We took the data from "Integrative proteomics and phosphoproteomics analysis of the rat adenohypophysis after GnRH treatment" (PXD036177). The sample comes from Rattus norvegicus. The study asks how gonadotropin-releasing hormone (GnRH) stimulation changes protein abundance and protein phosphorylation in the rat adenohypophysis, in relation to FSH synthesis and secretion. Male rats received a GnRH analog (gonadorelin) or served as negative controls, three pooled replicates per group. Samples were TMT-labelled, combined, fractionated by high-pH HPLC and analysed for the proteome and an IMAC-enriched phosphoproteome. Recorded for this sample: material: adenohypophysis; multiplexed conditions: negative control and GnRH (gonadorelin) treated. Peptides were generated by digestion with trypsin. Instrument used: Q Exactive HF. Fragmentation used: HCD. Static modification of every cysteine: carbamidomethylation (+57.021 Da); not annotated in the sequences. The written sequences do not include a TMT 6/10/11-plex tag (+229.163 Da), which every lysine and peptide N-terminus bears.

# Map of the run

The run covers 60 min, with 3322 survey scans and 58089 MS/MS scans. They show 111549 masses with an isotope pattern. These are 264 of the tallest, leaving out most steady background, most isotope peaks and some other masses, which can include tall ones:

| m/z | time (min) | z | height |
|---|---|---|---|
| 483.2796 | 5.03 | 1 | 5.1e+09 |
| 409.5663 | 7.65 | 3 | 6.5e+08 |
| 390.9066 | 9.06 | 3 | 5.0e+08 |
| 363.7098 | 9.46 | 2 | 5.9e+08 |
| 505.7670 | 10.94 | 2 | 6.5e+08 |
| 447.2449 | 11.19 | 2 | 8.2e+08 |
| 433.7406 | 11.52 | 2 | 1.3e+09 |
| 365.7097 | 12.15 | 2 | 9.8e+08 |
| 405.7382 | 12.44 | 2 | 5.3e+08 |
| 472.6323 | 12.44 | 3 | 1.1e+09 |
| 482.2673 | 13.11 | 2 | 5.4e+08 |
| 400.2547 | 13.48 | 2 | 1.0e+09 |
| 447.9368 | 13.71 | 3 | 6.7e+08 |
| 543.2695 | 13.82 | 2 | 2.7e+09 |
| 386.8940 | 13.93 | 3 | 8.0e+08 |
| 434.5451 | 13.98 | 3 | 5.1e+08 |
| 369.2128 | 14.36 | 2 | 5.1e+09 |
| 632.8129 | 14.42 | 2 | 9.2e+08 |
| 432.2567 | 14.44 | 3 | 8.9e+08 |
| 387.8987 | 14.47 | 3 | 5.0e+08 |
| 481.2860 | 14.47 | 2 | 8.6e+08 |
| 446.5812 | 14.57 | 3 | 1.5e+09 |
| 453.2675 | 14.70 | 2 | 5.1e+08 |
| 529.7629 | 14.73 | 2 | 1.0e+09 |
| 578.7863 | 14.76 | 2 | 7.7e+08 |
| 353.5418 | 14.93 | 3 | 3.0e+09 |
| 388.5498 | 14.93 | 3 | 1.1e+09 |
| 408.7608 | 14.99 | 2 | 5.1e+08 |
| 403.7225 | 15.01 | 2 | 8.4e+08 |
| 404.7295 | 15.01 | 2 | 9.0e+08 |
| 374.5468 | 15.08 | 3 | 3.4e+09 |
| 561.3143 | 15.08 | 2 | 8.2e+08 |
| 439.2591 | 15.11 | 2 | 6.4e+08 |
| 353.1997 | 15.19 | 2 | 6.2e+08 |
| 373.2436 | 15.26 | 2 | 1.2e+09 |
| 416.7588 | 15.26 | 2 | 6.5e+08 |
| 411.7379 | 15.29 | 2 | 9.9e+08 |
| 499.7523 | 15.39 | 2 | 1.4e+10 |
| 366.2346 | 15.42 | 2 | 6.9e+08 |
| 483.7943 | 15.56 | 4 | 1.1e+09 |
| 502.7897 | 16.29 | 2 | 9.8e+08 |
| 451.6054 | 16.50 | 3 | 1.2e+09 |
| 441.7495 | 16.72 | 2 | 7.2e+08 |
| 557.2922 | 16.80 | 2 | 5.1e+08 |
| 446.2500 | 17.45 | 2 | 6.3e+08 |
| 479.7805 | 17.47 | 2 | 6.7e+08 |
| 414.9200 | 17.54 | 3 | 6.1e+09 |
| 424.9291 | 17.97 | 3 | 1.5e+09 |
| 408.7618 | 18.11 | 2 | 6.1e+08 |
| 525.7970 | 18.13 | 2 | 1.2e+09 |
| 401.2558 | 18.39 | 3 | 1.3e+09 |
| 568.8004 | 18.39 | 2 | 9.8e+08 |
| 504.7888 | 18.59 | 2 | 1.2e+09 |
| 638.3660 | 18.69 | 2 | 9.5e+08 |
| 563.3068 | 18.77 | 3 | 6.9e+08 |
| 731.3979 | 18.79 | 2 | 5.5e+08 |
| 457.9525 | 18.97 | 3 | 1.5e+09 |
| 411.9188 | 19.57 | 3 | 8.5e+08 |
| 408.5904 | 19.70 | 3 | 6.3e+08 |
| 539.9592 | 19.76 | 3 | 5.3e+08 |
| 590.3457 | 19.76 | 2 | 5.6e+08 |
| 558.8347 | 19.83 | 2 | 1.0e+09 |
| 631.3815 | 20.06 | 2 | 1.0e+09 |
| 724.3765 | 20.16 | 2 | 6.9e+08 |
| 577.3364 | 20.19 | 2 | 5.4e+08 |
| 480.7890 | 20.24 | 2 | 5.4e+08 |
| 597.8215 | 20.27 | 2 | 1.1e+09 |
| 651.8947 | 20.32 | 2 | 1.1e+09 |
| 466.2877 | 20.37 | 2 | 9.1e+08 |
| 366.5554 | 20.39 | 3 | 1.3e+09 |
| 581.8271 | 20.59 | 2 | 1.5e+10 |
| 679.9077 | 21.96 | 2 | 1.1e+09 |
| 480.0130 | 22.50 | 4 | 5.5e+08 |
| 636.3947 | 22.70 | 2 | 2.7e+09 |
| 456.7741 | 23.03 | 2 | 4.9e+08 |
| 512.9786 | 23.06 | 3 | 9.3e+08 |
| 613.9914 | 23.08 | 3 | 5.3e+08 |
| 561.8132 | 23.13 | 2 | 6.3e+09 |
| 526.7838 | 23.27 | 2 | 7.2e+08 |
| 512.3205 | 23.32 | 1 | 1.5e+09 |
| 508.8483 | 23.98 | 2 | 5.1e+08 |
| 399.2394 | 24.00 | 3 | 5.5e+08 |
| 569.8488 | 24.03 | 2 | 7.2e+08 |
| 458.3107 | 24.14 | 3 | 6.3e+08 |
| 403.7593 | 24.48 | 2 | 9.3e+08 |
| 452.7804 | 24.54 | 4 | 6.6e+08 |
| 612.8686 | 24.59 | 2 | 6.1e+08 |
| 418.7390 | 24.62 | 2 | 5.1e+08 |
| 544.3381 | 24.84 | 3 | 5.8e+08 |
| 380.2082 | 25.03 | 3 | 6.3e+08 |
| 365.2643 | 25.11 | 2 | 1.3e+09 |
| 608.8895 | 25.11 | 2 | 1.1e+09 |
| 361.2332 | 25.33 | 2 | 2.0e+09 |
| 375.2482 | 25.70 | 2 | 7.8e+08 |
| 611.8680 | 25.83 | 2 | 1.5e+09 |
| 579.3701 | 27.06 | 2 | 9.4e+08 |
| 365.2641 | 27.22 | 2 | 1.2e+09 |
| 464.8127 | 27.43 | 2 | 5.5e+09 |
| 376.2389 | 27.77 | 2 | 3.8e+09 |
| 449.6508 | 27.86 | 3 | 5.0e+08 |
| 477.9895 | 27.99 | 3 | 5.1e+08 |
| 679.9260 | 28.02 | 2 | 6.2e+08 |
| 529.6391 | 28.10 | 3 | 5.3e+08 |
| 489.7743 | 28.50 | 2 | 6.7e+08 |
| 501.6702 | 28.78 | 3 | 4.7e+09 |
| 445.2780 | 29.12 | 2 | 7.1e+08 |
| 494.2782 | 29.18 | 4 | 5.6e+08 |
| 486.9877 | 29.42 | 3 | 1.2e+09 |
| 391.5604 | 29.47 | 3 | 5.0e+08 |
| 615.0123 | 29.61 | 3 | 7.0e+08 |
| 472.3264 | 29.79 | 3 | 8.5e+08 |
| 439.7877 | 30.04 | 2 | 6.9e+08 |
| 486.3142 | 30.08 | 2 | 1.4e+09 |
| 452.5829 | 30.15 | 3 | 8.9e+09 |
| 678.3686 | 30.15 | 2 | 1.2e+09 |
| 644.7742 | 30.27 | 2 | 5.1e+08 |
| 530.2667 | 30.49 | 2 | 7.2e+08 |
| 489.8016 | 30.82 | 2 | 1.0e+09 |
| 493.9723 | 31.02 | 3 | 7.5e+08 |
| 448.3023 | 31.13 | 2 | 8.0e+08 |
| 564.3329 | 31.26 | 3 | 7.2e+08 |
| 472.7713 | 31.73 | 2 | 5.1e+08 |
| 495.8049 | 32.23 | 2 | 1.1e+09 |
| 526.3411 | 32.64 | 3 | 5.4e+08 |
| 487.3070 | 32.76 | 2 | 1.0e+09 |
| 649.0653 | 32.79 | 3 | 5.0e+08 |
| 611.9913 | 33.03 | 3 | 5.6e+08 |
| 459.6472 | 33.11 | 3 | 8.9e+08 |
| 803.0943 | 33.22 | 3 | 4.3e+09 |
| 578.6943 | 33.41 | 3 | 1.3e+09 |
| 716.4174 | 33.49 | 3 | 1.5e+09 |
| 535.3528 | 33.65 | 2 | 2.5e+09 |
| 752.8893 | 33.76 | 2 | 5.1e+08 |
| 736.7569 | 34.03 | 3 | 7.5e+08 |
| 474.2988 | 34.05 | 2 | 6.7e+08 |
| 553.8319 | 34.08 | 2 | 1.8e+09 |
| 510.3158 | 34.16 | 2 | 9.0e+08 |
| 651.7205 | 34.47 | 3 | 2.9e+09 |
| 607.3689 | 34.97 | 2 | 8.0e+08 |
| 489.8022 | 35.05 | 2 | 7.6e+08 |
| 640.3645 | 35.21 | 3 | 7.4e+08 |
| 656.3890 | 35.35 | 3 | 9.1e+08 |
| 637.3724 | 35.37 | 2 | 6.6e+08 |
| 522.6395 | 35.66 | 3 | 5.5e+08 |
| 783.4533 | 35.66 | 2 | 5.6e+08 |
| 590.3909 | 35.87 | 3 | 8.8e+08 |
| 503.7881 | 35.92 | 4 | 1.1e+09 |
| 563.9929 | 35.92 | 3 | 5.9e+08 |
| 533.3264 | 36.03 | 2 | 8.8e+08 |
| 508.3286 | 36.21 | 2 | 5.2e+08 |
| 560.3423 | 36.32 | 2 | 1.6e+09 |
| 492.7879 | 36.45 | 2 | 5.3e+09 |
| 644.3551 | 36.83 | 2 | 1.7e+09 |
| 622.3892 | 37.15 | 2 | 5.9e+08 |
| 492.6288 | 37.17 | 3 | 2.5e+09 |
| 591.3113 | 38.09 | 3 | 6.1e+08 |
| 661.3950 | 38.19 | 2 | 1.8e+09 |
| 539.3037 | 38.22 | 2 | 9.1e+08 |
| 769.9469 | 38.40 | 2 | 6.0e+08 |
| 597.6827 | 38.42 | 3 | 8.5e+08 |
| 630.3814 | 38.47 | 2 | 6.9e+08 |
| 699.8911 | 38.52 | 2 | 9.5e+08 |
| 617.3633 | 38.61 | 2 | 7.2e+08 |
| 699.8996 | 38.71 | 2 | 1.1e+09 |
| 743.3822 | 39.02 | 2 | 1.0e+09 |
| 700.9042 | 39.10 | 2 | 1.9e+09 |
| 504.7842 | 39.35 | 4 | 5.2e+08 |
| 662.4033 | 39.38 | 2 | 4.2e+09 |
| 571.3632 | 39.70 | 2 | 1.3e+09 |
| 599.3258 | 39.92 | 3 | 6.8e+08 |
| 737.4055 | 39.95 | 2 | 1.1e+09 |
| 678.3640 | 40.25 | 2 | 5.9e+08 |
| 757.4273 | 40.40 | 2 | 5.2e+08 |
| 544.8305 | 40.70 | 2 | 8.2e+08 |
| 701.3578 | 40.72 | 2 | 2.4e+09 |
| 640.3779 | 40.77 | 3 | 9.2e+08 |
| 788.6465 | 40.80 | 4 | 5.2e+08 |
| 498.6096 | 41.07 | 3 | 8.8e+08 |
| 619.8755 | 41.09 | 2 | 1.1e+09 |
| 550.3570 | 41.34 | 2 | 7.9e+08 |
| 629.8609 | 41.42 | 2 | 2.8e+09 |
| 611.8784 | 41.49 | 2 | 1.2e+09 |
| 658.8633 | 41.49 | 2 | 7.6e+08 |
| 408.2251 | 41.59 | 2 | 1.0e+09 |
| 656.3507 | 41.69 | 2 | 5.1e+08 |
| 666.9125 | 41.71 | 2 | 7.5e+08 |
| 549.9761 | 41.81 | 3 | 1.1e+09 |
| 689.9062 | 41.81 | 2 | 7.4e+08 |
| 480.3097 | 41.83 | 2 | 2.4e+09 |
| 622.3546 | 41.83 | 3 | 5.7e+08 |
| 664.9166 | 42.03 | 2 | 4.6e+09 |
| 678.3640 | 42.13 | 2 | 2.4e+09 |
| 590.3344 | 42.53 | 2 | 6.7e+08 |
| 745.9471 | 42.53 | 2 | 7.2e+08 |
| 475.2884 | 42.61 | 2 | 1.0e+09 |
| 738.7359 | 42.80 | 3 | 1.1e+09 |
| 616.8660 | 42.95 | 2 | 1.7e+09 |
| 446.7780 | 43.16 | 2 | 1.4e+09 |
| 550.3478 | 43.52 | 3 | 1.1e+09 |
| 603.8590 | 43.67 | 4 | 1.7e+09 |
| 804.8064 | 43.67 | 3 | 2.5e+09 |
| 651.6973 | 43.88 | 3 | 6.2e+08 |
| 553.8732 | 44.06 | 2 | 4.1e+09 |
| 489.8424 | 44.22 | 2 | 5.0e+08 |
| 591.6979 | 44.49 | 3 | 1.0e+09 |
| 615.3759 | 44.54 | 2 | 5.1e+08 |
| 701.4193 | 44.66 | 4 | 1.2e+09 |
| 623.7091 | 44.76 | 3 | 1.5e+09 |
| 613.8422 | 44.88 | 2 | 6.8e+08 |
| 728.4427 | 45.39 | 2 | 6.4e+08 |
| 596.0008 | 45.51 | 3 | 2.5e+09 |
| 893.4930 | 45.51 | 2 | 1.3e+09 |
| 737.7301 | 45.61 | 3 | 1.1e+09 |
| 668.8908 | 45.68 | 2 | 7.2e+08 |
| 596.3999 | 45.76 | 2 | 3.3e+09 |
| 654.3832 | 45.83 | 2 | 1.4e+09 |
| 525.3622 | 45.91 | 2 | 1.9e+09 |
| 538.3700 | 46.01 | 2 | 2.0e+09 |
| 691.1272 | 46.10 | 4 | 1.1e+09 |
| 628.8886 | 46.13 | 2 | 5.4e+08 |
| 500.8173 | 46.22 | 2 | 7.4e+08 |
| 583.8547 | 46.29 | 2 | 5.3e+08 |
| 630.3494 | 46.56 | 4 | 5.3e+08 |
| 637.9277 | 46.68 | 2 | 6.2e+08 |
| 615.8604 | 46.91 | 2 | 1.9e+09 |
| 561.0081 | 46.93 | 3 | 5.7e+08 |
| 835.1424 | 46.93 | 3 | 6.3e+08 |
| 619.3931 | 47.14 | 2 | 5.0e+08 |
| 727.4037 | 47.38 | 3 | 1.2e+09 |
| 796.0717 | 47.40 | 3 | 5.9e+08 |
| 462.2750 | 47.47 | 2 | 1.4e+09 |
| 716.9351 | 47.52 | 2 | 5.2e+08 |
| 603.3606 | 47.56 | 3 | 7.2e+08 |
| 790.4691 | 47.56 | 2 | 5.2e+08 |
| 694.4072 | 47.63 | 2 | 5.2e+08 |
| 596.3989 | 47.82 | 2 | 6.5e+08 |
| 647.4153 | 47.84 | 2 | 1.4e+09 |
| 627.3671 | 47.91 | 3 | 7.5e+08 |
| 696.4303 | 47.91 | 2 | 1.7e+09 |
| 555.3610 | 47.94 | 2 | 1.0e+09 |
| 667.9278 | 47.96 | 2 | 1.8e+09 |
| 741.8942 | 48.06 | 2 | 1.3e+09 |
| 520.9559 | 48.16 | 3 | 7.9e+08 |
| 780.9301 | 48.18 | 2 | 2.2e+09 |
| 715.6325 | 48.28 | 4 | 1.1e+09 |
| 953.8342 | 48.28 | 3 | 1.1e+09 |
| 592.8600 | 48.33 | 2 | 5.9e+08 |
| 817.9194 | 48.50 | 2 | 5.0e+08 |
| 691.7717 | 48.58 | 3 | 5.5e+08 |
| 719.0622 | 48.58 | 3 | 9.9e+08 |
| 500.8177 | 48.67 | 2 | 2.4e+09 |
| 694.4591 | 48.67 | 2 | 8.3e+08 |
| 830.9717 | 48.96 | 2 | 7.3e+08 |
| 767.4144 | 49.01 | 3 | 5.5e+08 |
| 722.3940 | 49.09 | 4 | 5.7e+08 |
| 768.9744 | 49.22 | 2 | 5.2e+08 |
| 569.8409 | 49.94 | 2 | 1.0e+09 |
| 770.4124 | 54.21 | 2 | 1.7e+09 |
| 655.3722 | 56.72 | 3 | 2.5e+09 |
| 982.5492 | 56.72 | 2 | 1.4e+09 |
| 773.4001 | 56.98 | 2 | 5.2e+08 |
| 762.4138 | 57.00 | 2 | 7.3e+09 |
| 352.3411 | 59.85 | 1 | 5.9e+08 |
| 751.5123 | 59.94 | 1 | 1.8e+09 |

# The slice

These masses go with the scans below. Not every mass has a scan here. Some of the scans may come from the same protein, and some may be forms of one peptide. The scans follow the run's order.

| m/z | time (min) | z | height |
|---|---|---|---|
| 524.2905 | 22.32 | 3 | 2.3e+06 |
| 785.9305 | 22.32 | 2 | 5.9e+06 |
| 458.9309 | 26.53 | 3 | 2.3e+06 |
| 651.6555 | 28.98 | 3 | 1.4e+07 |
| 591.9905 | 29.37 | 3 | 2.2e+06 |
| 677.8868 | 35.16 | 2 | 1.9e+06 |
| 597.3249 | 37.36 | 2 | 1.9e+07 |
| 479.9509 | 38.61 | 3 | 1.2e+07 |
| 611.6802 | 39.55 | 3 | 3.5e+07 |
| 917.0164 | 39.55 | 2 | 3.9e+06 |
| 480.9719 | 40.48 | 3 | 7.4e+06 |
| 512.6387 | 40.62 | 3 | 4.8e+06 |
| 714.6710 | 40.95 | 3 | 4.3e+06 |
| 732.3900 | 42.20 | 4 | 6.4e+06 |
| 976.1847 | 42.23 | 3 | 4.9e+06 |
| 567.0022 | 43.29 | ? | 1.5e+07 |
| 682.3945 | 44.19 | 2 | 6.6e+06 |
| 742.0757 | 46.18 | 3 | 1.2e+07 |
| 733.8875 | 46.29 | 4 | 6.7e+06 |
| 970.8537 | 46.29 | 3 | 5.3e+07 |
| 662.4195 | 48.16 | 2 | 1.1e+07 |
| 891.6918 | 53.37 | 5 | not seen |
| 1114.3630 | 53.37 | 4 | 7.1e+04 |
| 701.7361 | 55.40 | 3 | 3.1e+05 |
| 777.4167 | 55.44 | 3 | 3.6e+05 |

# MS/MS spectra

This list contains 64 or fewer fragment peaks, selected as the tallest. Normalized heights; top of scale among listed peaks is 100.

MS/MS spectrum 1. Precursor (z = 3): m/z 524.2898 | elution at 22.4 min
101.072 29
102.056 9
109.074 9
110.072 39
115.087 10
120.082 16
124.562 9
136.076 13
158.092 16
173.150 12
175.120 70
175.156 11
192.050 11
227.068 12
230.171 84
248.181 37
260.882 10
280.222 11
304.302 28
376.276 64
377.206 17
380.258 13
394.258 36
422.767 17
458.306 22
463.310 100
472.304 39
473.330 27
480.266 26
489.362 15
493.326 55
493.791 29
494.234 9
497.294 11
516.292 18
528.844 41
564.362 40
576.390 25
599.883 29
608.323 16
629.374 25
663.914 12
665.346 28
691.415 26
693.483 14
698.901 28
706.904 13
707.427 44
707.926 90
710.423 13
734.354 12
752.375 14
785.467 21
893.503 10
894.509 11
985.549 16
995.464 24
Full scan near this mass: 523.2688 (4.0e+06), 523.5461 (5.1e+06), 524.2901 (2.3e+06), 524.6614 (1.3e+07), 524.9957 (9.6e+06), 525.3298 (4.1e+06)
Putative IDs: {"SYQGSQDLSK": "99%"}
From: Dehydrogenase/reductase 13 (Dhrs13, A0ABK0LED0)
Annotated peaks: Imm-Q = 101.07; Imm-Y = 136.08; tag ion = 230.17; y1 = 376.28; y2 = 463.31; b2 = 480.27; y3 = 576.39; b3 = 608.32; b4 = 665.35; y4 = 691.42; b5 = 752.38; b7 = 995.46
Likely also present: KAEGVLAAQAR, charge 3, m/z 524.66; its peaks: y1 = 175.12; y5 = 516.29; y6 = 629.37; y8 = 785.47; y10 = 985.55

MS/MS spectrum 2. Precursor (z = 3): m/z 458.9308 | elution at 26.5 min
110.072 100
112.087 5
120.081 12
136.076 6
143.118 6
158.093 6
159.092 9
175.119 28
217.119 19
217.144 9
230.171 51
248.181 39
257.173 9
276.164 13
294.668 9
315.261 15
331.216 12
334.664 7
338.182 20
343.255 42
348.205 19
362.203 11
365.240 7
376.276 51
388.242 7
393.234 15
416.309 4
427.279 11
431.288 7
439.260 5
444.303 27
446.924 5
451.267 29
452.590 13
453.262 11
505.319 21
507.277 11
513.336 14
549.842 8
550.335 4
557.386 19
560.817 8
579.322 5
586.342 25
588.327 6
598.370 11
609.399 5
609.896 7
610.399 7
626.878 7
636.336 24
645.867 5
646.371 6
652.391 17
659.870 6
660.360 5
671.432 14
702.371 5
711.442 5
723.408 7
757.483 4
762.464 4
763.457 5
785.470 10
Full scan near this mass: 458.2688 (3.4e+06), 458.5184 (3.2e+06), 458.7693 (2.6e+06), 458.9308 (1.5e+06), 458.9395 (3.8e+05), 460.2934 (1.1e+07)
Putative IDs: {"LQDHFEK": "95%"}
From: Bardet-Biedl syndrome 9 (Bbs9, A0A1B0GWY0)
Annotated peaks: Imm-H = 110.07; Imm-F = 120.08; tag ion = 230.17; a1 = 315.26; b1 = 343.26; b4^2+ = 362.20; y1 = 376.28; precursor-NH3^3+ = 453.26; y2 = 505.32; b3 = 586.34; y3 = 652.39; b4 = 723.41

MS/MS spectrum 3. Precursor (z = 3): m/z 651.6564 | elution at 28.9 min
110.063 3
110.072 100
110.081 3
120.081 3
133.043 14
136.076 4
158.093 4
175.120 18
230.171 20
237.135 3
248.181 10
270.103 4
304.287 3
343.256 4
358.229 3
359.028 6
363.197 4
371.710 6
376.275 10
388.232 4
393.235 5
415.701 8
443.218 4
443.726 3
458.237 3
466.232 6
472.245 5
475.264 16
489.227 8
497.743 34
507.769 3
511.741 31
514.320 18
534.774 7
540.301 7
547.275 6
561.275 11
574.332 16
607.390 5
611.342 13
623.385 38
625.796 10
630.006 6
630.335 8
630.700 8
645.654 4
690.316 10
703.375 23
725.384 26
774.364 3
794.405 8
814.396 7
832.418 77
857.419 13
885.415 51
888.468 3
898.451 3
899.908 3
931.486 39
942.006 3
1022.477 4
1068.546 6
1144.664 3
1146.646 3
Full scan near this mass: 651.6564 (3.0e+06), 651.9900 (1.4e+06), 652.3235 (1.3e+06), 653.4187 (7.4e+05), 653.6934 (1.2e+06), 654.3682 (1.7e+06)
Putative IDs: {"YFANCHVEEVSAAAR": "99%"}
From: Dehydrogenase/reductase 13 (Dhrs13, A0ABK0LED0)
Annotated peaks: Imm-H = 110.07; Imm-F = 120.08; Imm-C(cam) = 133.04; Imm-Y = 136.08; y1-NH3 = 158.09; y1 = 175.12; tag ion = 230.17; internal-HV = 237.14; y4 = 388.23; b1 = 393.24; y5-NH3 = 458.24; y5 = 475.26; b6^2+ = 511.74; y10^2+ = 534.77; b2 = 540.30; b7^2+ = 561.28; y6 = 574.33; b3 = 611.34; b8^2+ = 625.80; precursor-H2O^3+ = 645.65; b9^2+ = 690.32; y7 = 703.38; b4 = 725.38; b11-H2O^2+ = 774.36; y8 = 832.42; a5 = 857.42; b5 = 885.42; y9 = 931.49; b6 = 1022.48; y10 = 1068.55

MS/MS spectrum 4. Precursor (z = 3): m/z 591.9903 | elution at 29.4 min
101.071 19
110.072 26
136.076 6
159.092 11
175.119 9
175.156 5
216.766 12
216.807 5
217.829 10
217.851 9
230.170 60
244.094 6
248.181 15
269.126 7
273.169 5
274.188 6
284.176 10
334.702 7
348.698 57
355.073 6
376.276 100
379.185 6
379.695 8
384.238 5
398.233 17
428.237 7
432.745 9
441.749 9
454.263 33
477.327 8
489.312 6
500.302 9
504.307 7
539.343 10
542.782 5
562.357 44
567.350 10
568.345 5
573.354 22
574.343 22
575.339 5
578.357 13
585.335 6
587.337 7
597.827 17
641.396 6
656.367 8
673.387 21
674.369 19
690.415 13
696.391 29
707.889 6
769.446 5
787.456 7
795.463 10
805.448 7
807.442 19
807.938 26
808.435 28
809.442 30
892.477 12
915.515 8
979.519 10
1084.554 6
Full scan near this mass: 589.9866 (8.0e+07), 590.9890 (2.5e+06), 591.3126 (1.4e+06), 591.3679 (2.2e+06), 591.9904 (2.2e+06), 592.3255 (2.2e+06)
Putative IDs: {"SHLEVSSDQWK": "99%"}
From: Dystrophin (Dmd, P11530)
Annotated peaks: Imm-Q = 101.07; Imm-H = 110.07; Imm-W = 159.09; tag ion = 230.17; internal-DQ = 244.09; y2-NH3^2+ = 273.17; b3^2+ = 284.18; b4^2+ = 348.70; y1 = 376.28; b5^2+ = 398.23; b6-H2O^2+ = 432.75; b6^2+ = 441.75; b2 = 454.26; a3 = 539.34; b8^2+ = 542.78; y2 = 562.36; b3 = 567.35; y3-NH3 = 673.39; y3 = 690.42; b4 = 696.39; b5 = 795.46; y4 = 805.45; y5 = 892.48; y6 = 979.52; b8 = 1084.55

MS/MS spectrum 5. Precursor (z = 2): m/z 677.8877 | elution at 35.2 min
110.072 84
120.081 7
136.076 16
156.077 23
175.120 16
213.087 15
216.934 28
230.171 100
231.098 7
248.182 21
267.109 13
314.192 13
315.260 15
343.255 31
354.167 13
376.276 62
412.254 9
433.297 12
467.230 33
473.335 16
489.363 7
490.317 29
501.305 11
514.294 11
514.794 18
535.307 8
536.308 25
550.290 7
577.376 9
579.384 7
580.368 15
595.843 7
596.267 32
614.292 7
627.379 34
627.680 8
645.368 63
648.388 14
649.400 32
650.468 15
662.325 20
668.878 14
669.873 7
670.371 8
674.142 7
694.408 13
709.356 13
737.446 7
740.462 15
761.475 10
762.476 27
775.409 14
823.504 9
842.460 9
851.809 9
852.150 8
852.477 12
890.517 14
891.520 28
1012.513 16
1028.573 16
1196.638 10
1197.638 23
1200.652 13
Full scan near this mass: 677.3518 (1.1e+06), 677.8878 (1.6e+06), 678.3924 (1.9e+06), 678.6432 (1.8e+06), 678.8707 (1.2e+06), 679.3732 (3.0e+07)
Putative IDs: {"ISTEDFGK": "98%"}
From: AP-4 complex subunit epsilon (Ap4e1, A0ABK0M9P9)
Annotated peaks: Imm-F = 120.08; tag ion = 230.17; a1 = 315.26; b1 = 343.26; y1 = 376.28; y2 = 433.30; y3 = 580.37; precursor-H2O^2+ = 668.88; b5 = 775.41; y7 = 1012.51

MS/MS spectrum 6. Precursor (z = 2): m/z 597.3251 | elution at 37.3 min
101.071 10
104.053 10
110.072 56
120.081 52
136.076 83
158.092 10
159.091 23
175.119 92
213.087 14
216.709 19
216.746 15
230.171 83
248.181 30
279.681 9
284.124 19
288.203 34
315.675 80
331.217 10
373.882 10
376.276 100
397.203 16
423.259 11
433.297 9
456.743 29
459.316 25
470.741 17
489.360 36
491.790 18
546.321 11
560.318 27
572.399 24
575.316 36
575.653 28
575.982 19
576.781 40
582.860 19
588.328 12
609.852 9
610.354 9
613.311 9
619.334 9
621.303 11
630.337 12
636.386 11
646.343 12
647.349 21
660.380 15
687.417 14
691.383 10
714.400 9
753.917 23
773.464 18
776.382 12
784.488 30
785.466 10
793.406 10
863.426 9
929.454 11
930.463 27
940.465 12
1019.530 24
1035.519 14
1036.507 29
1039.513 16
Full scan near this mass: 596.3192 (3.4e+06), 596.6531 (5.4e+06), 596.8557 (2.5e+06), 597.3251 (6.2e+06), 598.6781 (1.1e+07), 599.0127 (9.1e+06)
Putative IDs: {"TIESLMDR": "90%"}
From: Small ribosomal subunit protein bS6m (Mrps6, F1M6D0)
Annotated peaks: Imm-M = 104.05; y1-NH3 = 158.09; y1 = 175.12; tag ion = 230.17; b1 = 331.22; precursor-H2O^2+ = 588.33; y5 = 621.30; b4 = 660.38; b5 = 773.46; y7 = 863.43; b7 = 1019.53

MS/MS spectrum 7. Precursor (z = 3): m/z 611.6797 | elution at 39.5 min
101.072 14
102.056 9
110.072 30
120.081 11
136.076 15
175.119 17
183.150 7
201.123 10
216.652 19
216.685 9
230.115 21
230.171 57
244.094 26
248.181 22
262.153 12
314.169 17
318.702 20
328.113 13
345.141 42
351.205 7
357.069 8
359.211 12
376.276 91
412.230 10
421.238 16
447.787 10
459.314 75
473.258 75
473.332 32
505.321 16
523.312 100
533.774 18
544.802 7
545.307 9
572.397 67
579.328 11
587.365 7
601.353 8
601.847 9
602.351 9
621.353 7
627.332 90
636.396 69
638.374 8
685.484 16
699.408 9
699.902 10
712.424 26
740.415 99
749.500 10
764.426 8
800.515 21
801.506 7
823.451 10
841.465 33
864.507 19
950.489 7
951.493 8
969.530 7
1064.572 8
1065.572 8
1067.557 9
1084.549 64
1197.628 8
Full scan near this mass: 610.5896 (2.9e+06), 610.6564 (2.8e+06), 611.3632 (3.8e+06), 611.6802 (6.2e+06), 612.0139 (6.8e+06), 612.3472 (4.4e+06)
Putative IDs: {"ENPGLTQDIIM(+15.99)K": "99%"}
From: Programmed cell death protein 10 (Pdcd10, Q6NX65)
Annotated peaks: Imm-Q = 101.07; Imm-E = 102.06; internal-TQ = 230.12; tag ion = 230.17; internal-QD = 244.09; y3^2+ = 318.70; internal-TQD = 345.14; b1 = 359.21; y1 = 376.28; y2-CH4SO = 459.31; b2 = 473.26; y2 = 523.31; y3-CH4SO = 572.40; b4 = 627.33; y3 = 636.40; y4-CH4SO = 685.48; a5 = 712.42; b5 = 740.42; y5-CH4SO = 800.52; b6-H2O = 823.45; b6 = 841.47; y5 = 864.51; b7 = 969.53; b8 = 1084.55; b9 = 1197.63

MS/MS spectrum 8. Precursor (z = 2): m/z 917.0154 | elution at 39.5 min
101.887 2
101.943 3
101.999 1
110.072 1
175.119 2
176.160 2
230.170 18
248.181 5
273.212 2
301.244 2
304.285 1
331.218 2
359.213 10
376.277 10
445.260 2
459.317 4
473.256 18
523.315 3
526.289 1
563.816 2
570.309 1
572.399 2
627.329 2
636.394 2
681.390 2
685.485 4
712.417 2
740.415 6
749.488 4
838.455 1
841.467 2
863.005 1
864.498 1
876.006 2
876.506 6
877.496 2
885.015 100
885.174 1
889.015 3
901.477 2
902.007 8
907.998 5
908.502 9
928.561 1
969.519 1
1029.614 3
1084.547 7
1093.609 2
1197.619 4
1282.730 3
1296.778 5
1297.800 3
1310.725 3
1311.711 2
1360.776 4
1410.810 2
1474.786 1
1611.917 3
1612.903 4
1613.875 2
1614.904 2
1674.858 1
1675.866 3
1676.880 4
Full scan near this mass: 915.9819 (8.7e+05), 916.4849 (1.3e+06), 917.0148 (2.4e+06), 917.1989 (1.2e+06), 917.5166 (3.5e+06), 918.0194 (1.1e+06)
Same neutral mass as scan 7, at another charge and at about the same time. Recurring here: scan 7's b6, b7, b8, b9, y1, y2, y3 and y5.
Putative IDs: {"ENPGLTQDIIM(+15.99)K": "99%"}
From: Programmed cell death protein 10 (Pdcd10, Q6NX65)
Annotated peaks: tag ion = 230.17; a1 = 331.22; b1 = 359.21; y1 = 376.28; a2 = 445.26; y2-CH4SO = 459.32; b2 = 473.26; y2 = 523.32; b3 = 570.31; y3-CH4SO = 572.40; b4 = 627.33; y3 = 636.39; y4-CH4SO = 685.49; a5 = 712.42; b5 = 740.42; y4 = 749.49; b6 = 841.47; y5 = 864.50; precursor-CH4SO^2+ = 885.02; precursor-H2O^2+ = 908.00; precursor-NH3^2+ = 908.50; y6-CH4SO = 928.56; b7 = 969.52; y7-CH4SO = 1029.61; b8 = 1084.55; y7 = 1093.61; b9 = 1197.62; a10 = 1282.73; y10-CH4SO = 1296.78; b10 = 1310.73; y10 = 1360.78; y11-CH4SO = 1410.81

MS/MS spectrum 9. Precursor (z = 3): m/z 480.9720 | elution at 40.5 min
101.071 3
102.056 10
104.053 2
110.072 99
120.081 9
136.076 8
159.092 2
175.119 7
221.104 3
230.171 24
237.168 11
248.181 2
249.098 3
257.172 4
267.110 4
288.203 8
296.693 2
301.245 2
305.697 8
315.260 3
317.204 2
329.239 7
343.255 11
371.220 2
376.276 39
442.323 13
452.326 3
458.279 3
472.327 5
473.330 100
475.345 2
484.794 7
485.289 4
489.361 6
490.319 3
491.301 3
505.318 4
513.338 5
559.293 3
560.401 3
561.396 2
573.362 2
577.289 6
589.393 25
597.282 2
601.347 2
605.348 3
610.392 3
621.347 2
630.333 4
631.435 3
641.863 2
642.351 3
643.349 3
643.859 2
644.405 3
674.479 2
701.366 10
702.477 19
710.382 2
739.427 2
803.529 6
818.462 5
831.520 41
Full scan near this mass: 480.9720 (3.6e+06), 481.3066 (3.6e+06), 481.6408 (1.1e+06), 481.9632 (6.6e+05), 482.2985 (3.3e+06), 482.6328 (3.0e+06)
Putative IDs: {"VLFLEHPK": "99%"}
From: RNA exonuclease 4 (Rexo4, F7ESM1)
Annotated peaks: Imm-E = 102.06; Imm-H = 110.07; Imm-F = 120.08; tag ion = 230.17; y2^2+ = 237.17; internal-EH-H2O = 249.10; internal-EH = 267.11; a1 = 301.25; y3^2+ = 305.70; b1 = 329.24; y1 = 376.28; b2 = 442.32; y2 = 473.33; b6^2+ = 484.79; a3 = 561.40; b3 = 589.39; y3 = 610.39; a4 = 674.48; b4 = 702.48; y4 = 739.43; a5 = 803.53; b5 = 831.52

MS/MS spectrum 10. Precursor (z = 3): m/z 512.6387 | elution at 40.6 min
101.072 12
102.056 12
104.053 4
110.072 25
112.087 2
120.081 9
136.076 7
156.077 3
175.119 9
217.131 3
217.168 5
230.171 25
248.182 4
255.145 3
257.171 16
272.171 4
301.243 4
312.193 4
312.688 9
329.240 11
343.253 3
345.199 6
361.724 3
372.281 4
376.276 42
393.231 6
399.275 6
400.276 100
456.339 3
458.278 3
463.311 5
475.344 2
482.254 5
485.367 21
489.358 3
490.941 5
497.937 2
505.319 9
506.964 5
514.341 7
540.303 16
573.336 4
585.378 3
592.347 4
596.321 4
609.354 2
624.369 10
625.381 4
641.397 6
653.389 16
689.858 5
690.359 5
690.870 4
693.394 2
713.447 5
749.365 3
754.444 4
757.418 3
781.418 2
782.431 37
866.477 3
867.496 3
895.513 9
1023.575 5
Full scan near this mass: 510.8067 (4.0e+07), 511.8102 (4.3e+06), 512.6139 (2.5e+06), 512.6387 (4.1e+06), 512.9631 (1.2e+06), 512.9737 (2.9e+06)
Putative IDs: {"YFLELQHK": "99%"}
From: non-specific serine/threonine protein kinase (Mast4, A0ABK0M1X8)
Annotated peaks: Imm-Q = 101.07; Imm-E = 102.06; Imm-H = 110.07; Imm-F = 120.08; Imm-Y = 136.08; tag ion = 230.17; y2^2+ = 257.17; y3-NH3^2+ = 312.69; y1 = 376.28; b1 = 393.23; precursor-NH3^3+ = 506.96; b2 = 540.30; y3-NH3 = 624.37; y3 = 641.40; b3 = 653.39; b4 = 782.43; b5 = 895.51; b6 = 1023.58

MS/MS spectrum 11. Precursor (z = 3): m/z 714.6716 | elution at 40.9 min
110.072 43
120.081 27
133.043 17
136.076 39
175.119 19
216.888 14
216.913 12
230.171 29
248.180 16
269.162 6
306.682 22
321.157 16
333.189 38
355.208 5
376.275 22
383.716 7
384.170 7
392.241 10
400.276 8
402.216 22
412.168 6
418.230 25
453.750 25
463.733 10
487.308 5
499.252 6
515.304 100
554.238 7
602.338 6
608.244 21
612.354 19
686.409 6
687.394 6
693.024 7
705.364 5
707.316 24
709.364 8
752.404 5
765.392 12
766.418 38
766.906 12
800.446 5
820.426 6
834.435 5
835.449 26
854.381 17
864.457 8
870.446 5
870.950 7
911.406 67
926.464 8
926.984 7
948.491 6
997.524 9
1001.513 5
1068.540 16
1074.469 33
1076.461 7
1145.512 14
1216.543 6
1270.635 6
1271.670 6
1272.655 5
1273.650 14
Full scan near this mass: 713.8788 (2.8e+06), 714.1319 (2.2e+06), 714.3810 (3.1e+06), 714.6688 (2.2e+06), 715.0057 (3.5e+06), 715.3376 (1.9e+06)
Putative IDs: {"GDIPPGCAAYGFVCDGTR": "99%"}
From: Host cell factor 1 (Hcfc1, D3ZN95)
Annotated peaks: Imm-F = 120.08; Imm-C(cam) = 133.04; Imm-Y = 136.08; y1 = 175.12; tag ion = 230.17; y3 = 333.19; b2 = 402.22; internal-PPGC = 412.17; a3 = 487.31; b3 = 515.30; internal-PPGCAA = 554.24; y5 = 608.24; b4 = 612.35; y6 = 707.32; b6 = 766.42; y7 = 854.38; y8 = 911.41; b7 = 926.46; b9 = 1068.54; y9 = 1074.47; y10 = 1145.51; y11 = 1216.54

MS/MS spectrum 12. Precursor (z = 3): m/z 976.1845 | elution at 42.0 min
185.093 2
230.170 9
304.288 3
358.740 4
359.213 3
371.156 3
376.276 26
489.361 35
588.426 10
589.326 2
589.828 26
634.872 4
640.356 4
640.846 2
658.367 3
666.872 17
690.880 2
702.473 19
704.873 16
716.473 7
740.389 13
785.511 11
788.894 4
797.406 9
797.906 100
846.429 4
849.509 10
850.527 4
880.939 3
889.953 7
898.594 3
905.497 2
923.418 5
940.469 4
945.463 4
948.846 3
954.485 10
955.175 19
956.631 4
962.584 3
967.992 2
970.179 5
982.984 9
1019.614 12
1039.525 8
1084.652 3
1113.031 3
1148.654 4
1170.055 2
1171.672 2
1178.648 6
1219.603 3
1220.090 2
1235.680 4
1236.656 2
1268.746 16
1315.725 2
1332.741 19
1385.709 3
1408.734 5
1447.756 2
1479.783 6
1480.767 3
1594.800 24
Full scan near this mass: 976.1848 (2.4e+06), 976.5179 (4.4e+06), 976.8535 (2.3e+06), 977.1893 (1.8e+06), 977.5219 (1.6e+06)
Putative IDs: {"EKPSYDTEADPSEGLM(+15.99)NVLK": "99%"}
From: Calcyclin-binding protein (Cacybp, Q6AYK6)
Annotated peaks: internal-PS = 185.09; tag ion = 230.17; b2^2+ = 358.74; b1 = 359.21; internal-ADPS = 371.16; y1 = 376.28; y2 = 489.36; y3 = 588.43; b6^2+ = 589.83; y10-CH4SO^2+ = 634.87; b7^2+ = 640.36; y10-NH3^2+ = 658.37; y10^2+ = 666.87; y4 = 702.47; b8^2+ = 704.87; b2 = 716.47; b9^2+ = 740.39; y5-CH4SO = 785.51; b10-H2O^2+ = 788.89; b10^2+ = 797.91; b11^2+ = 846.43; y5 = 849.51; b12-H2O^2+ = 880.94; b12^2+ = 889.95; y6-CH4SO = 898.59; b13-H2O^2+ = 945.46; y6 = 962.58; precursor-H2O^3+ = 970.18; b14^2+ = 982.98; y7 = 1019.61; b15^2+ = 1039.53; y8-CH4SO = 1084.65; b16^2+ = 1113.03; y8 = 1148.65; b17^2+ = 1170.06; b6 = 1178.65; b18^2+ = 1219.60; y9 = 1235.68; y10-CH4SO = 1268.75; y10-NH3 = 1315.73; y10 = 1332.74; b8 = 1408.73; y11 = 1447.76; b9 = 1479.78; b10 = 1594.80

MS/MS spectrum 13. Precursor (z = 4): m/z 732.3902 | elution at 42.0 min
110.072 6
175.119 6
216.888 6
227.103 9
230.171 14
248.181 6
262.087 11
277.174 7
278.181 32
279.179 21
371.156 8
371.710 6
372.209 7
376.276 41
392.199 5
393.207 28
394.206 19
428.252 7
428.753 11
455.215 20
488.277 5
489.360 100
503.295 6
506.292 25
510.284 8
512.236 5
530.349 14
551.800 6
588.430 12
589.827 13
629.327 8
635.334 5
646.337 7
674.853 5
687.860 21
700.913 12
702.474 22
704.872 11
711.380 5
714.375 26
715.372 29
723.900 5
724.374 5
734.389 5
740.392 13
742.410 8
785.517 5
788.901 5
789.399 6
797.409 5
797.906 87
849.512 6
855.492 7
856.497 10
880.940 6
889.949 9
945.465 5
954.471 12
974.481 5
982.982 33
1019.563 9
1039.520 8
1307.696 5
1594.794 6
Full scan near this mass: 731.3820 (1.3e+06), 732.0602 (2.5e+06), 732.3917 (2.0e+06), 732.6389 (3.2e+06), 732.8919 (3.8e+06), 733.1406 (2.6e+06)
The same neutral mass as scan 12, in a different charge state and at about the same time. Recurring here: that scan's b12^2+, b14^2+, b15^2+, y1, y2, y3, y4 and y5.
Putative IDs: {"EKPSYDTEADPSEGLM(+15.99)NVLK": "99%"}
From: Calcyclin-binding protein (Cacybp, Q6AYK6)
Annotated peaks: tag ion = 230.17; internal-M(+15.99)N = 262.09; internal-ADPS = 371.16; y1 = 376.28; y2 = 489.36; y3 = 588.43; b6^2+ = 589.83; y4 = 702.47; b8^2+ = 704.87; b9^2+ = 740.39; b10-H2O^2+ = 788.90; b10-NH3^2+ = 789.40; b10^2+ = 797.91; y5 = 849.51; b12-H2O^2+ = 880.94; b12^2+ = 889.95; b13-H2O^2+ = 945.47; b13^2+ = 954.47; b14^2+ = 982.98; b15^2+ = 1039.52; b10 = 1594.79

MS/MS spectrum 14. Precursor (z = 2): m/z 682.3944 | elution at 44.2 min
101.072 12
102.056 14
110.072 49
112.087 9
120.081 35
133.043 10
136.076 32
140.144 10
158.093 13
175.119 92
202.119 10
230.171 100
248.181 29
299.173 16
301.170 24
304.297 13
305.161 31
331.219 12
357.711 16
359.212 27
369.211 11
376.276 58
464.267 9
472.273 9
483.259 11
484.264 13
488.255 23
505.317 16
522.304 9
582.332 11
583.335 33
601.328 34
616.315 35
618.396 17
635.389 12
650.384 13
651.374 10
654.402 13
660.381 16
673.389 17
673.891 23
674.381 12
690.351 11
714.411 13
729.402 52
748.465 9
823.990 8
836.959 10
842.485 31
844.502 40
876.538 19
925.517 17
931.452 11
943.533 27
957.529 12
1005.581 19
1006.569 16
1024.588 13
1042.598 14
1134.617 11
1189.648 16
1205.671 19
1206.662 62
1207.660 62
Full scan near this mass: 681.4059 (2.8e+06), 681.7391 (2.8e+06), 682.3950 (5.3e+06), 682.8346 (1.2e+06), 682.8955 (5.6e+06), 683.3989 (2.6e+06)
Putative IDs: {"EEQIITVFR": "99%"}
From: Endoribonuclease LACTB2 (Lactb2, Q561R9)
Annotated peaks: Imm-Q = 101.07; Imm-E = 102.06; Imm-R-NH3 = 112.09; Imm-F = 120.08; y1-NH3 = 158.09; y1 = 175.12; tag ion = 230.17; y2-NH3 = 305.16; a1 = 331.22; b1 = 359.21; b2 = 488.26; y4 = 522.30; b3 = 616.32; y5 = 635.39; precursor-H2O^2+ = 673.39; precursor-NH3^2+ = 673.89; b4 = 729.40; y6 = 748.47; b5 = 842.49; y7 = 876.54; b6-H2O = 925.52; b6 = 943.53; y8 = 1005.58; b7-H2O = 1024.59; b7 = 1042.60

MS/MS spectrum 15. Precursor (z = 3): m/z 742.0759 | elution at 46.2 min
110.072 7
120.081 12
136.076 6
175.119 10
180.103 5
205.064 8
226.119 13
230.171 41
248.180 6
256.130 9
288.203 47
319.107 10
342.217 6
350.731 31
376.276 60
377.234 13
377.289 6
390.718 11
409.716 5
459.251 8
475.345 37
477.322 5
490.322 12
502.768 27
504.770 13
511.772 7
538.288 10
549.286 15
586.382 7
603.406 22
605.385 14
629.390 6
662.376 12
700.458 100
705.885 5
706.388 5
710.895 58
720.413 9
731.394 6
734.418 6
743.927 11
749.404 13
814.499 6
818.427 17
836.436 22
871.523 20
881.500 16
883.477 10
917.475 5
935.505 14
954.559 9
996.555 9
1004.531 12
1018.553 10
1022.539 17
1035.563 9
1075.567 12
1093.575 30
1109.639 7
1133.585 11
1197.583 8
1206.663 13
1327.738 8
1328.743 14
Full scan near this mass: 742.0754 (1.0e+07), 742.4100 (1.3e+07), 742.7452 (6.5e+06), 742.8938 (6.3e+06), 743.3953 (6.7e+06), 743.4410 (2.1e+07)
Putative IDs: {"FGDLSSVSAIM(+15.99)GNPQVK": "99%"}
From: Globin a1 (Hbb-b1, Q62669)
Annotated peaks: Imm-F = 120.08; internal-M(+15.99)G = 205.06; internal-PQ = 226.12; tag ion = 230.17; internal-M(+15.99)GN = 319.11; y4-NH3^2+ = 342.22; y4^2+ = 350.73; y1 = 376.28; y2 = 475.35; b3 = 549.29; y3-NH3 = 586.38; y3 = 603.41; b4 = 662.38; y4 = 700.46; b5-H2O = 731.39; b5 = 749.40; y5 = 814.50; b6-H2O = 818.43; b6 = 836.44; y6 = 871.52; b7 = 935.51; y7-CH4SO = 954.56; b8-H2O = 1004.53; y7 = 1018.55; b8 = 1022.54; b9-H2O = 1075.57; b9 = 1093.58; b10 = 1206.66

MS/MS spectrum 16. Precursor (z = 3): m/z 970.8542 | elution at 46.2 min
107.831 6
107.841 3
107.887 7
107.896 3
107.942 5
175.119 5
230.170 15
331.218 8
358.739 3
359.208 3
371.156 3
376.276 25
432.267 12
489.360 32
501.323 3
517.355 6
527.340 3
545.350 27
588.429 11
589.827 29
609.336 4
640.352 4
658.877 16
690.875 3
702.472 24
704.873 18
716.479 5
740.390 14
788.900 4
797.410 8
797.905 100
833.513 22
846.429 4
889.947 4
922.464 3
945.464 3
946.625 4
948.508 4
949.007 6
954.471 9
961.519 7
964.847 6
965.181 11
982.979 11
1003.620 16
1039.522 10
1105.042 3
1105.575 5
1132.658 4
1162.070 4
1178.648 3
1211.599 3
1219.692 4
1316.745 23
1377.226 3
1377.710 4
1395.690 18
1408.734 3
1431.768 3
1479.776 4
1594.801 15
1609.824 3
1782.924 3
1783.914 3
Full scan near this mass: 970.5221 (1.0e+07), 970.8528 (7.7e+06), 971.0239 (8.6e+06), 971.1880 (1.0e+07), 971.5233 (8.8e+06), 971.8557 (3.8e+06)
Compared with scan 12, this peptide measures about 15.99 Da lighter. Recurring here: that scan's b11^2+, b12^2+, b14^2+, b15^2+, y1, y2, y3 and y4. Moved by the same mass, divided by the ion's charge: that scan's b16^2+ to 1105.04, b17^2+ to 1162.07, b18^2+ to 1211.60, y5 to 833.51, y7 to 1003.62.
Putative IDs: {"EKPSYDTEADPSEGLMNVLK": "98%"}
From: Calcyclin-binding protein (Cacybp, Q6AYK6)
Annotated peaks: tag ion = 230.17; a1 = 331.22; b2^2+ = 358.74; internal-ADPS = 371.16; y1 = 376.28; y2 = 489.36; y3 = 588.43; b6^2+ = 589.83; b7^2+ = 640.35; y10^2+ = 658.88; y4 = 702.47; b8^2+ = 704.87; b9^2+ = 740.39; b10-H2O^2+ = 788.90; b10^2+ = 797.91; y5 = 833.51; b11^2+ = 846.43; b12^2+ = 889.95; b13-H2O^2+ = 945.46; b13^2+ = 954.47; precursor-H2O^3+ = 964.85; precursor-NH3^3+ = 965.18; b14^2+ = 982.98; y7 = 1003.62; b15^2+ = 1039.52; b16^2+ = 1105.04; y8 = 1132.66; b17^2+ = 1162.07; b6 = 1178.65; b18^2+ = 1211.60; y9 = 1219.69; y10 = 1316.75; b8 = 1408.73; y11 = 1431.77; b9 = 1479.78; b10 = 1594.80
Likely also present: TTLPTFQSPEFSVTR, charge 2, m/z 970.52; its peaks: y1 = 175.12; b2 = 432.27; b3 = 545.35; y5 = 609.34; y8 = 922.46; y12 = 1395.69; y14 = 1609.82

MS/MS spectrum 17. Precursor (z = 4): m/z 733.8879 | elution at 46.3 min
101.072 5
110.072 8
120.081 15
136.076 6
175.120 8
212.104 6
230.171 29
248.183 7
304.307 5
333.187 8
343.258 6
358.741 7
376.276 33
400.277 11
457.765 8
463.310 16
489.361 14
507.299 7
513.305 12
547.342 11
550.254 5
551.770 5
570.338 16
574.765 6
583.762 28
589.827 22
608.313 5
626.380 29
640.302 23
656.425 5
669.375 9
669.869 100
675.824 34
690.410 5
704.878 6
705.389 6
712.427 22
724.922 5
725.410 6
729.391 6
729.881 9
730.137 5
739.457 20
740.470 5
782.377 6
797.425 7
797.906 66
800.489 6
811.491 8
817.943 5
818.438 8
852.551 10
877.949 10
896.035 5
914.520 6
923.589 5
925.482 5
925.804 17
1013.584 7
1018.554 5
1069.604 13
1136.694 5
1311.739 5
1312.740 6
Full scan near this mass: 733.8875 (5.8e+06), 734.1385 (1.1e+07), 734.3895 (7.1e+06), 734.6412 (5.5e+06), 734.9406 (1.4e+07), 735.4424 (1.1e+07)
Putative IDs: {"EKPSYDTEADPSEGLMNVLK + a sodium ion in place of a proton (+21.982 Da) (site open)": "40%"}
From: Calcyclin-binding protein (Cacybp, Q6AYK6), if the peptide is right
Annotated peaks: Imm-Y = 136.08; tag ion = 230.17; b2^2+ = 358.74; y1 = 376.28; y2 = 489.36; b6^2+ = 589.83; y10^2+ = 669.87; b8^2+ = 704.88; precursor-H2O^4+ = 729.39; b10^2+ = 797.91; y14^2+ = 877.95

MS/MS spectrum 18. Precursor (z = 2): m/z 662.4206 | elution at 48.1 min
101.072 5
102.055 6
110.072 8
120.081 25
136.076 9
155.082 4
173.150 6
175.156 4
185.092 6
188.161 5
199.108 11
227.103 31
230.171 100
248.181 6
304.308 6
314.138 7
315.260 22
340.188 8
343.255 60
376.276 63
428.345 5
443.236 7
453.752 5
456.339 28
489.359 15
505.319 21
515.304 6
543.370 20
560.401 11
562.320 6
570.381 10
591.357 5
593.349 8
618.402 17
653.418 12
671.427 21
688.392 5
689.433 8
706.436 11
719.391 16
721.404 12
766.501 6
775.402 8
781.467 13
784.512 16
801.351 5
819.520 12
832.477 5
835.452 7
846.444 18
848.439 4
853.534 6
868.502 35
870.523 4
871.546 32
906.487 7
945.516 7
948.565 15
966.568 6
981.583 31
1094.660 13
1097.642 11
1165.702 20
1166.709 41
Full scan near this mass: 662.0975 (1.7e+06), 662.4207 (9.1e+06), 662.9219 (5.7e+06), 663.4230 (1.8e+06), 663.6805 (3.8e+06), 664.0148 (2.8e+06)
Putative IDs: {"LLSYLEK": "90%", "ILSYLEK": "5%"}
Leucine and isoleucine cannot be told apart here.
From: Dystrophin (Dmd, P11530) (or a close relative)
Annotated peaks (first sequence): Imm-E = 102.06; Imm-Y = 136.08; tag ion = 230.17; a1 = 315.26; b1 = 343.26; y1 = 376.28; a2 = 428.35; b2 = 456.34; y2 = 505.32; b3 = 543.37; y3 = 618.40; precursor-H2O^2+ = 653.42; b4 = 706.44; y4 = 781.47; b5 = 819.52; y5 = 868.50; b6 = 948.57; y6 = 981.58

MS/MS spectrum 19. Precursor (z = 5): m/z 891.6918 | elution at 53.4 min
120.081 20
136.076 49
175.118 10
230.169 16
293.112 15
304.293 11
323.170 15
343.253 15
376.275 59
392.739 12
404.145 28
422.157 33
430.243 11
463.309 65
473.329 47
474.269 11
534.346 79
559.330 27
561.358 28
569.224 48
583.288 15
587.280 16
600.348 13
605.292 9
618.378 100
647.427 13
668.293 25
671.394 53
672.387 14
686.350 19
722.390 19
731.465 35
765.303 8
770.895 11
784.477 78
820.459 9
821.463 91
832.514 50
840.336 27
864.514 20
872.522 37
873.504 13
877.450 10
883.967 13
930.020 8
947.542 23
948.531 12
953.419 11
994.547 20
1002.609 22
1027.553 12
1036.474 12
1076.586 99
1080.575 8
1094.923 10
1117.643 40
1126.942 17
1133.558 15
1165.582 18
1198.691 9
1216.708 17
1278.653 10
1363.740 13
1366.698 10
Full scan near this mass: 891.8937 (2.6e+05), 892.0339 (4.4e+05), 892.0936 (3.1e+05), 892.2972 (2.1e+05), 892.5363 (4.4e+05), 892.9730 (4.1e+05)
Putative IDs: {"AEVAAIYEPPQIGTQNSLELLEDPKAEVVDEIASK": "90%"}
From: Nuclear protein localization protein 4 homolog (Nploc4, Q9ES54)
Annotated peaks: Imm-Y = 136.08; tag ion = 230.17; internal-PPQ = 323.17; y1 = 376.28; b2 = 430.24; y2 = 463.31; y3 = 534.35; b4 = 600.35; y4 = 647.43; b5 = 671.39; b6 = 784.48; y12^2+ = 872.52; y6-H2O = 873.50; y13^2+ = 930.02; b7 = 947.54; y14^2+ = 994.55; b8 = 1076.59; y27^3+ = 1126.94

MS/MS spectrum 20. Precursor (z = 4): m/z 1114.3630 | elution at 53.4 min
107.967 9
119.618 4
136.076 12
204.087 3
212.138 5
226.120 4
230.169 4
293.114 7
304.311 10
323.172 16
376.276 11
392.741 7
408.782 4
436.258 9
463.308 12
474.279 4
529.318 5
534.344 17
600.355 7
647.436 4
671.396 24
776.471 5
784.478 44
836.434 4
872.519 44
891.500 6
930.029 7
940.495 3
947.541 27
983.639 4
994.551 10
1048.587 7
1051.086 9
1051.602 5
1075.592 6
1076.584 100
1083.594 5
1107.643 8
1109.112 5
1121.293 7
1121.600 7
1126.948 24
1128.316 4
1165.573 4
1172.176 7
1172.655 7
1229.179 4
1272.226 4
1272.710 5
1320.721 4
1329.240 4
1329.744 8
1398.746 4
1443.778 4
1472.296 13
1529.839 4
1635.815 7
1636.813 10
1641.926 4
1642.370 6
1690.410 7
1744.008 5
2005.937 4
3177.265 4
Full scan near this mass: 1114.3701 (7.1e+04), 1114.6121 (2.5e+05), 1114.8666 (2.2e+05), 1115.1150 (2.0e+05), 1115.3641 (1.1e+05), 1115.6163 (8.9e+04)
The same neutral mass as scan 19, in a different charge state and at about the same time. Shared peaks include scan 19's y1, y2, y3, y4, y12^2+, y13^2+, y14^2+ and y27^3+.
Putative IDs: {"AEVAAIYEPPQIGTQNSLELLEDPKAEVVDEIASK": "99%"}
From: Nuclear protein localization protein 4 homolog (Nploc4, Q9ES54)
Annotated peaks: Imm-Y = 136.08; internal-PQ = 226.12; tag ion = 230.17; internal-YE = 293.11; internal-PPQ = 323.17; y1 = 376.28; internal-PPQI = 436.26; y2 = 463.31; b3 = 529.32; y3 = 534.34; b4 = 600.36; y4 = 647.44; b5 = 671.40; y5 = 776.47; b6 = 784.48; y12^2+ = 872.52; y6 = 891.50; y13^2+ = 930.03; b7 = 947.54; y14^2+ = 994.55; a8 = 1048.59; y15^2+ = 1051.09; b8 = 1076.58; y16^2+ = 1107.64; y27^3+ = 1126.95; y19^2+ = 1272.23; y20-NH3^2+ = 1320.72; y20^2+ = 1329.24; y20^2+ isotope = 1329.74; b11 = 1398.75; y22^2+ = 1443.78; y23^2+ = 1472.30; y12 = 1744.01

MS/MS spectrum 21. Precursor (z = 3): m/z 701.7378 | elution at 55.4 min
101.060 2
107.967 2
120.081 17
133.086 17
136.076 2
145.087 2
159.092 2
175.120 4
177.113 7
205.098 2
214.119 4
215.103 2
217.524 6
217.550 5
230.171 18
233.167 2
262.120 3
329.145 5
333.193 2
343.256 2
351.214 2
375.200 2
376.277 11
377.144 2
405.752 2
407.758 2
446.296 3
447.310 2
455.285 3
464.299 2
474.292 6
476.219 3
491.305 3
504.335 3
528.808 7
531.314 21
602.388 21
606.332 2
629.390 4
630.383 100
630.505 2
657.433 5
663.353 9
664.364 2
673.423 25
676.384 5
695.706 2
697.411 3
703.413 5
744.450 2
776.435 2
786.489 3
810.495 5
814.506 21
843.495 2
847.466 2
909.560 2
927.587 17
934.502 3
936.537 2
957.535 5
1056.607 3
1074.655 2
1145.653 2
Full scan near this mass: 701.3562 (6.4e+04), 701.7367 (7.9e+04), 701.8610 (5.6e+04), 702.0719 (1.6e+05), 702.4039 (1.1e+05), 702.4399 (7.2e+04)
Putative IDs: {"GLLCLGNVISALGDDK": "90%"}
From: Kinesin family member 4A (Kif4a, E9PSJ3)
Annotated peaks: tag ion = 230.17; y1 = 376.28; y2 = 491.31; y3 = 606.33; y4 = 663.35; y5 = 776.44; b5 = 786.49; b6 = 843.50; y6 = 847.47; y7 = 934.50; b7 = 957.54; b8 = 1056.61

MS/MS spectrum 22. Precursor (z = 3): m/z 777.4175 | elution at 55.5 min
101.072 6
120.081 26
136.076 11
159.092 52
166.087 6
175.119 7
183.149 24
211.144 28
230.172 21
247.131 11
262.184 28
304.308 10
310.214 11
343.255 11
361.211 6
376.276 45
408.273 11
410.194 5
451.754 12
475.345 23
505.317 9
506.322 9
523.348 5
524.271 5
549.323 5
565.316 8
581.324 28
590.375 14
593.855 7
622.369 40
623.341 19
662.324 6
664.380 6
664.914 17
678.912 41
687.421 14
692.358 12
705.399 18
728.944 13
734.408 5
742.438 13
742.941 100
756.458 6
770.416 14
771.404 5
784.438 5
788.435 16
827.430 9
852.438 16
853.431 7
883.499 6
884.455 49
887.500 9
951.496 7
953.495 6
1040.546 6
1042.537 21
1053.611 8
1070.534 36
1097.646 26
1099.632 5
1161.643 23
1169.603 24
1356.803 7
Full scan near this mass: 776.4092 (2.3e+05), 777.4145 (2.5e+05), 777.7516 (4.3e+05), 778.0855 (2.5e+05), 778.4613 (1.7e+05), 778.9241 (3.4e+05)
Putative IDs: {"MYVFGGWVPLVM(+15.99)DDVK": "99%"}
From: Host cell factor 1 (Hcfc1, D3ZN95)
Annotated peaks: Imm-F = 120.08; Imm-Y = 136.08; Imm-W = 159.09; internal-PL-CO = 183.15; internal-PL = 211.14; tag ion = 230.17; internal-VPL = 310.21; b1 = 361.21; y1 = 376.28; y2 = 475.35; b2 = 524.27; y8-CH4SO^2+ = 549.32; y8^2+ = 581.32; y3 = 590.38; b3 = 623.34; y4 = 705.40; b4 = 770.42; y5-CH4SO = 788.44; b5 = 827.43; y5 = 852.44; b6 = 884.46; y6-CH4SO = 887.50; y6 = 951.50; a7 = 1042.54; b7 = 1070.53; y8-CH4SO = 1097.65; y8 = 1161.64; b8 = 1169.60

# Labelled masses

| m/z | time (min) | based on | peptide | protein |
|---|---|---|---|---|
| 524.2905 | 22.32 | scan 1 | SYQGSQDLSK | Dhrs13 |
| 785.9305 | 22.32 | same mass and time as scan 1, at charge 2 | SYQGSQDLSK | Dhrs13 |
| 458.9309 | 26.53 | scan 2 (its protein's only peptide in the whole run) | LQDHFEK | Bbs9 (rests on one peptide) |
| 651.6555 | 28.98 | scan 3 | YFANCHVEEVSAAAR | Dhrs13 |
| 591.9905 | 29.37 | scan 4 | SHLEVSSDQWK | Dmd |
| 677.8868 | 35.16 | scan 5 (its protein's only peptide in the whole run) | ISTEDFGK | Ap4e1 (rests on one peptide) |
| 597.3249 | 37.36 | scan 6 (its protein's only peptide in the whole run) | TIESLMDR | Mrps6 (rests on one peptide) |
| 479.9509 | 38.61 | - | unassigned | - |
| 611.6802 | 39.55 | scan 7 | ENPGLTQDIIM(+15.99)K | Pdcd10 |
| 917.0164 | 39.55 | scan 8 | ENPGLTQDIIM(+15.99)K | Pdcd10 |
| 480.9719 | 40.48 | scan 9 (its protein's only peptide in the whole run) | VLFLEHPK | Rexo4 (rests on one peptide) |
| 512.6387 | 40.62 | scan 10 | YFLELQHK | Mast4 |
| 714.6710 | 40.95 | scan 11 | GDIPPGCAAYGFVCDGTR | Hcfc1 |
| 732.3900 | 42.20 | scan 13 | EKPSYDTEADPSEGLM(+15.99)NVLK | Cacybp |
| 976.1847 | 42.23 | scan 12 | EKPSYDTEADPSEGLM(+15.99)NVLK | Cacybp |
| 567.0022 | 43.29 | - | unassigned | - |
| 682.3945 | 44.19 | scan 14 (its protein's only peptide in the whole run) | EEQIITVFR | Lactb2 (rests on one peptide) |
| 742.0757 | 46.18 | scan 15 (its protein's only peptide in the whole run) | FGDLSSVSAIM(+15.99)GNPQVK | Hbb-b1 (rests on one peptide) |
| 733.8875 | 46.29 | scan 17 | EKPSYDTEADPSEGLMNVLK + a sodium ion in place of a proton (+21.982 Da) (site open) (only a guess) | Cacybp, if the peptide is right |
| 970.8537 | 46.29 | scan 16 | EKPSYDTEADPSEGLMNVLK | Cacybp |
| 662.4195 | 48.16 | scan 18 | LLSYLEK | Dmd (or a close relative) |
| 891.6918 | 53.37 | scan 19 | AEVAAIYEPPQIGTQNSLELLEDPKAEVVDEIASK | Nploc4 |
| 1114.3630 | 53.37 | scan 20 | AEVAAIYEPPQIGTQNSLELLEDPKAEVVDEIASK | Nploc4 |
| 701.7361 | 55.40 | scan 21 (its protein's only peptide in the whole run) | GLLCLGNVISALGDDK | Kif4a (rests on one peptide) |
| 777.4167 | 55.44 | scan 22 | MYVFGGWVPLVM(+15.99)DDVK | Hcfc1 |

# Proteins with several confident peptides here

- Scans 1 and 3: 2 peptides of Dehydrogenase/reductase 13 (Dhrs13, A0ABK0LED0). These scans cover residues 281-295 and 352-361 of its 375 residues.
- Scans 4 and 18: 2 peptides of Dystrophin (Dmd, P11530). These scans cover residues 1272-1278 and 2790-2800 of its 3677 residues. 1 of the peptides could also come from a close relative.
- Scans 11 and 22: 2 peptides of Host cell factor 1 (Hcfc1, D3ZN95). These scans cover residues 76-93 and 267-282 of its 2034 residues.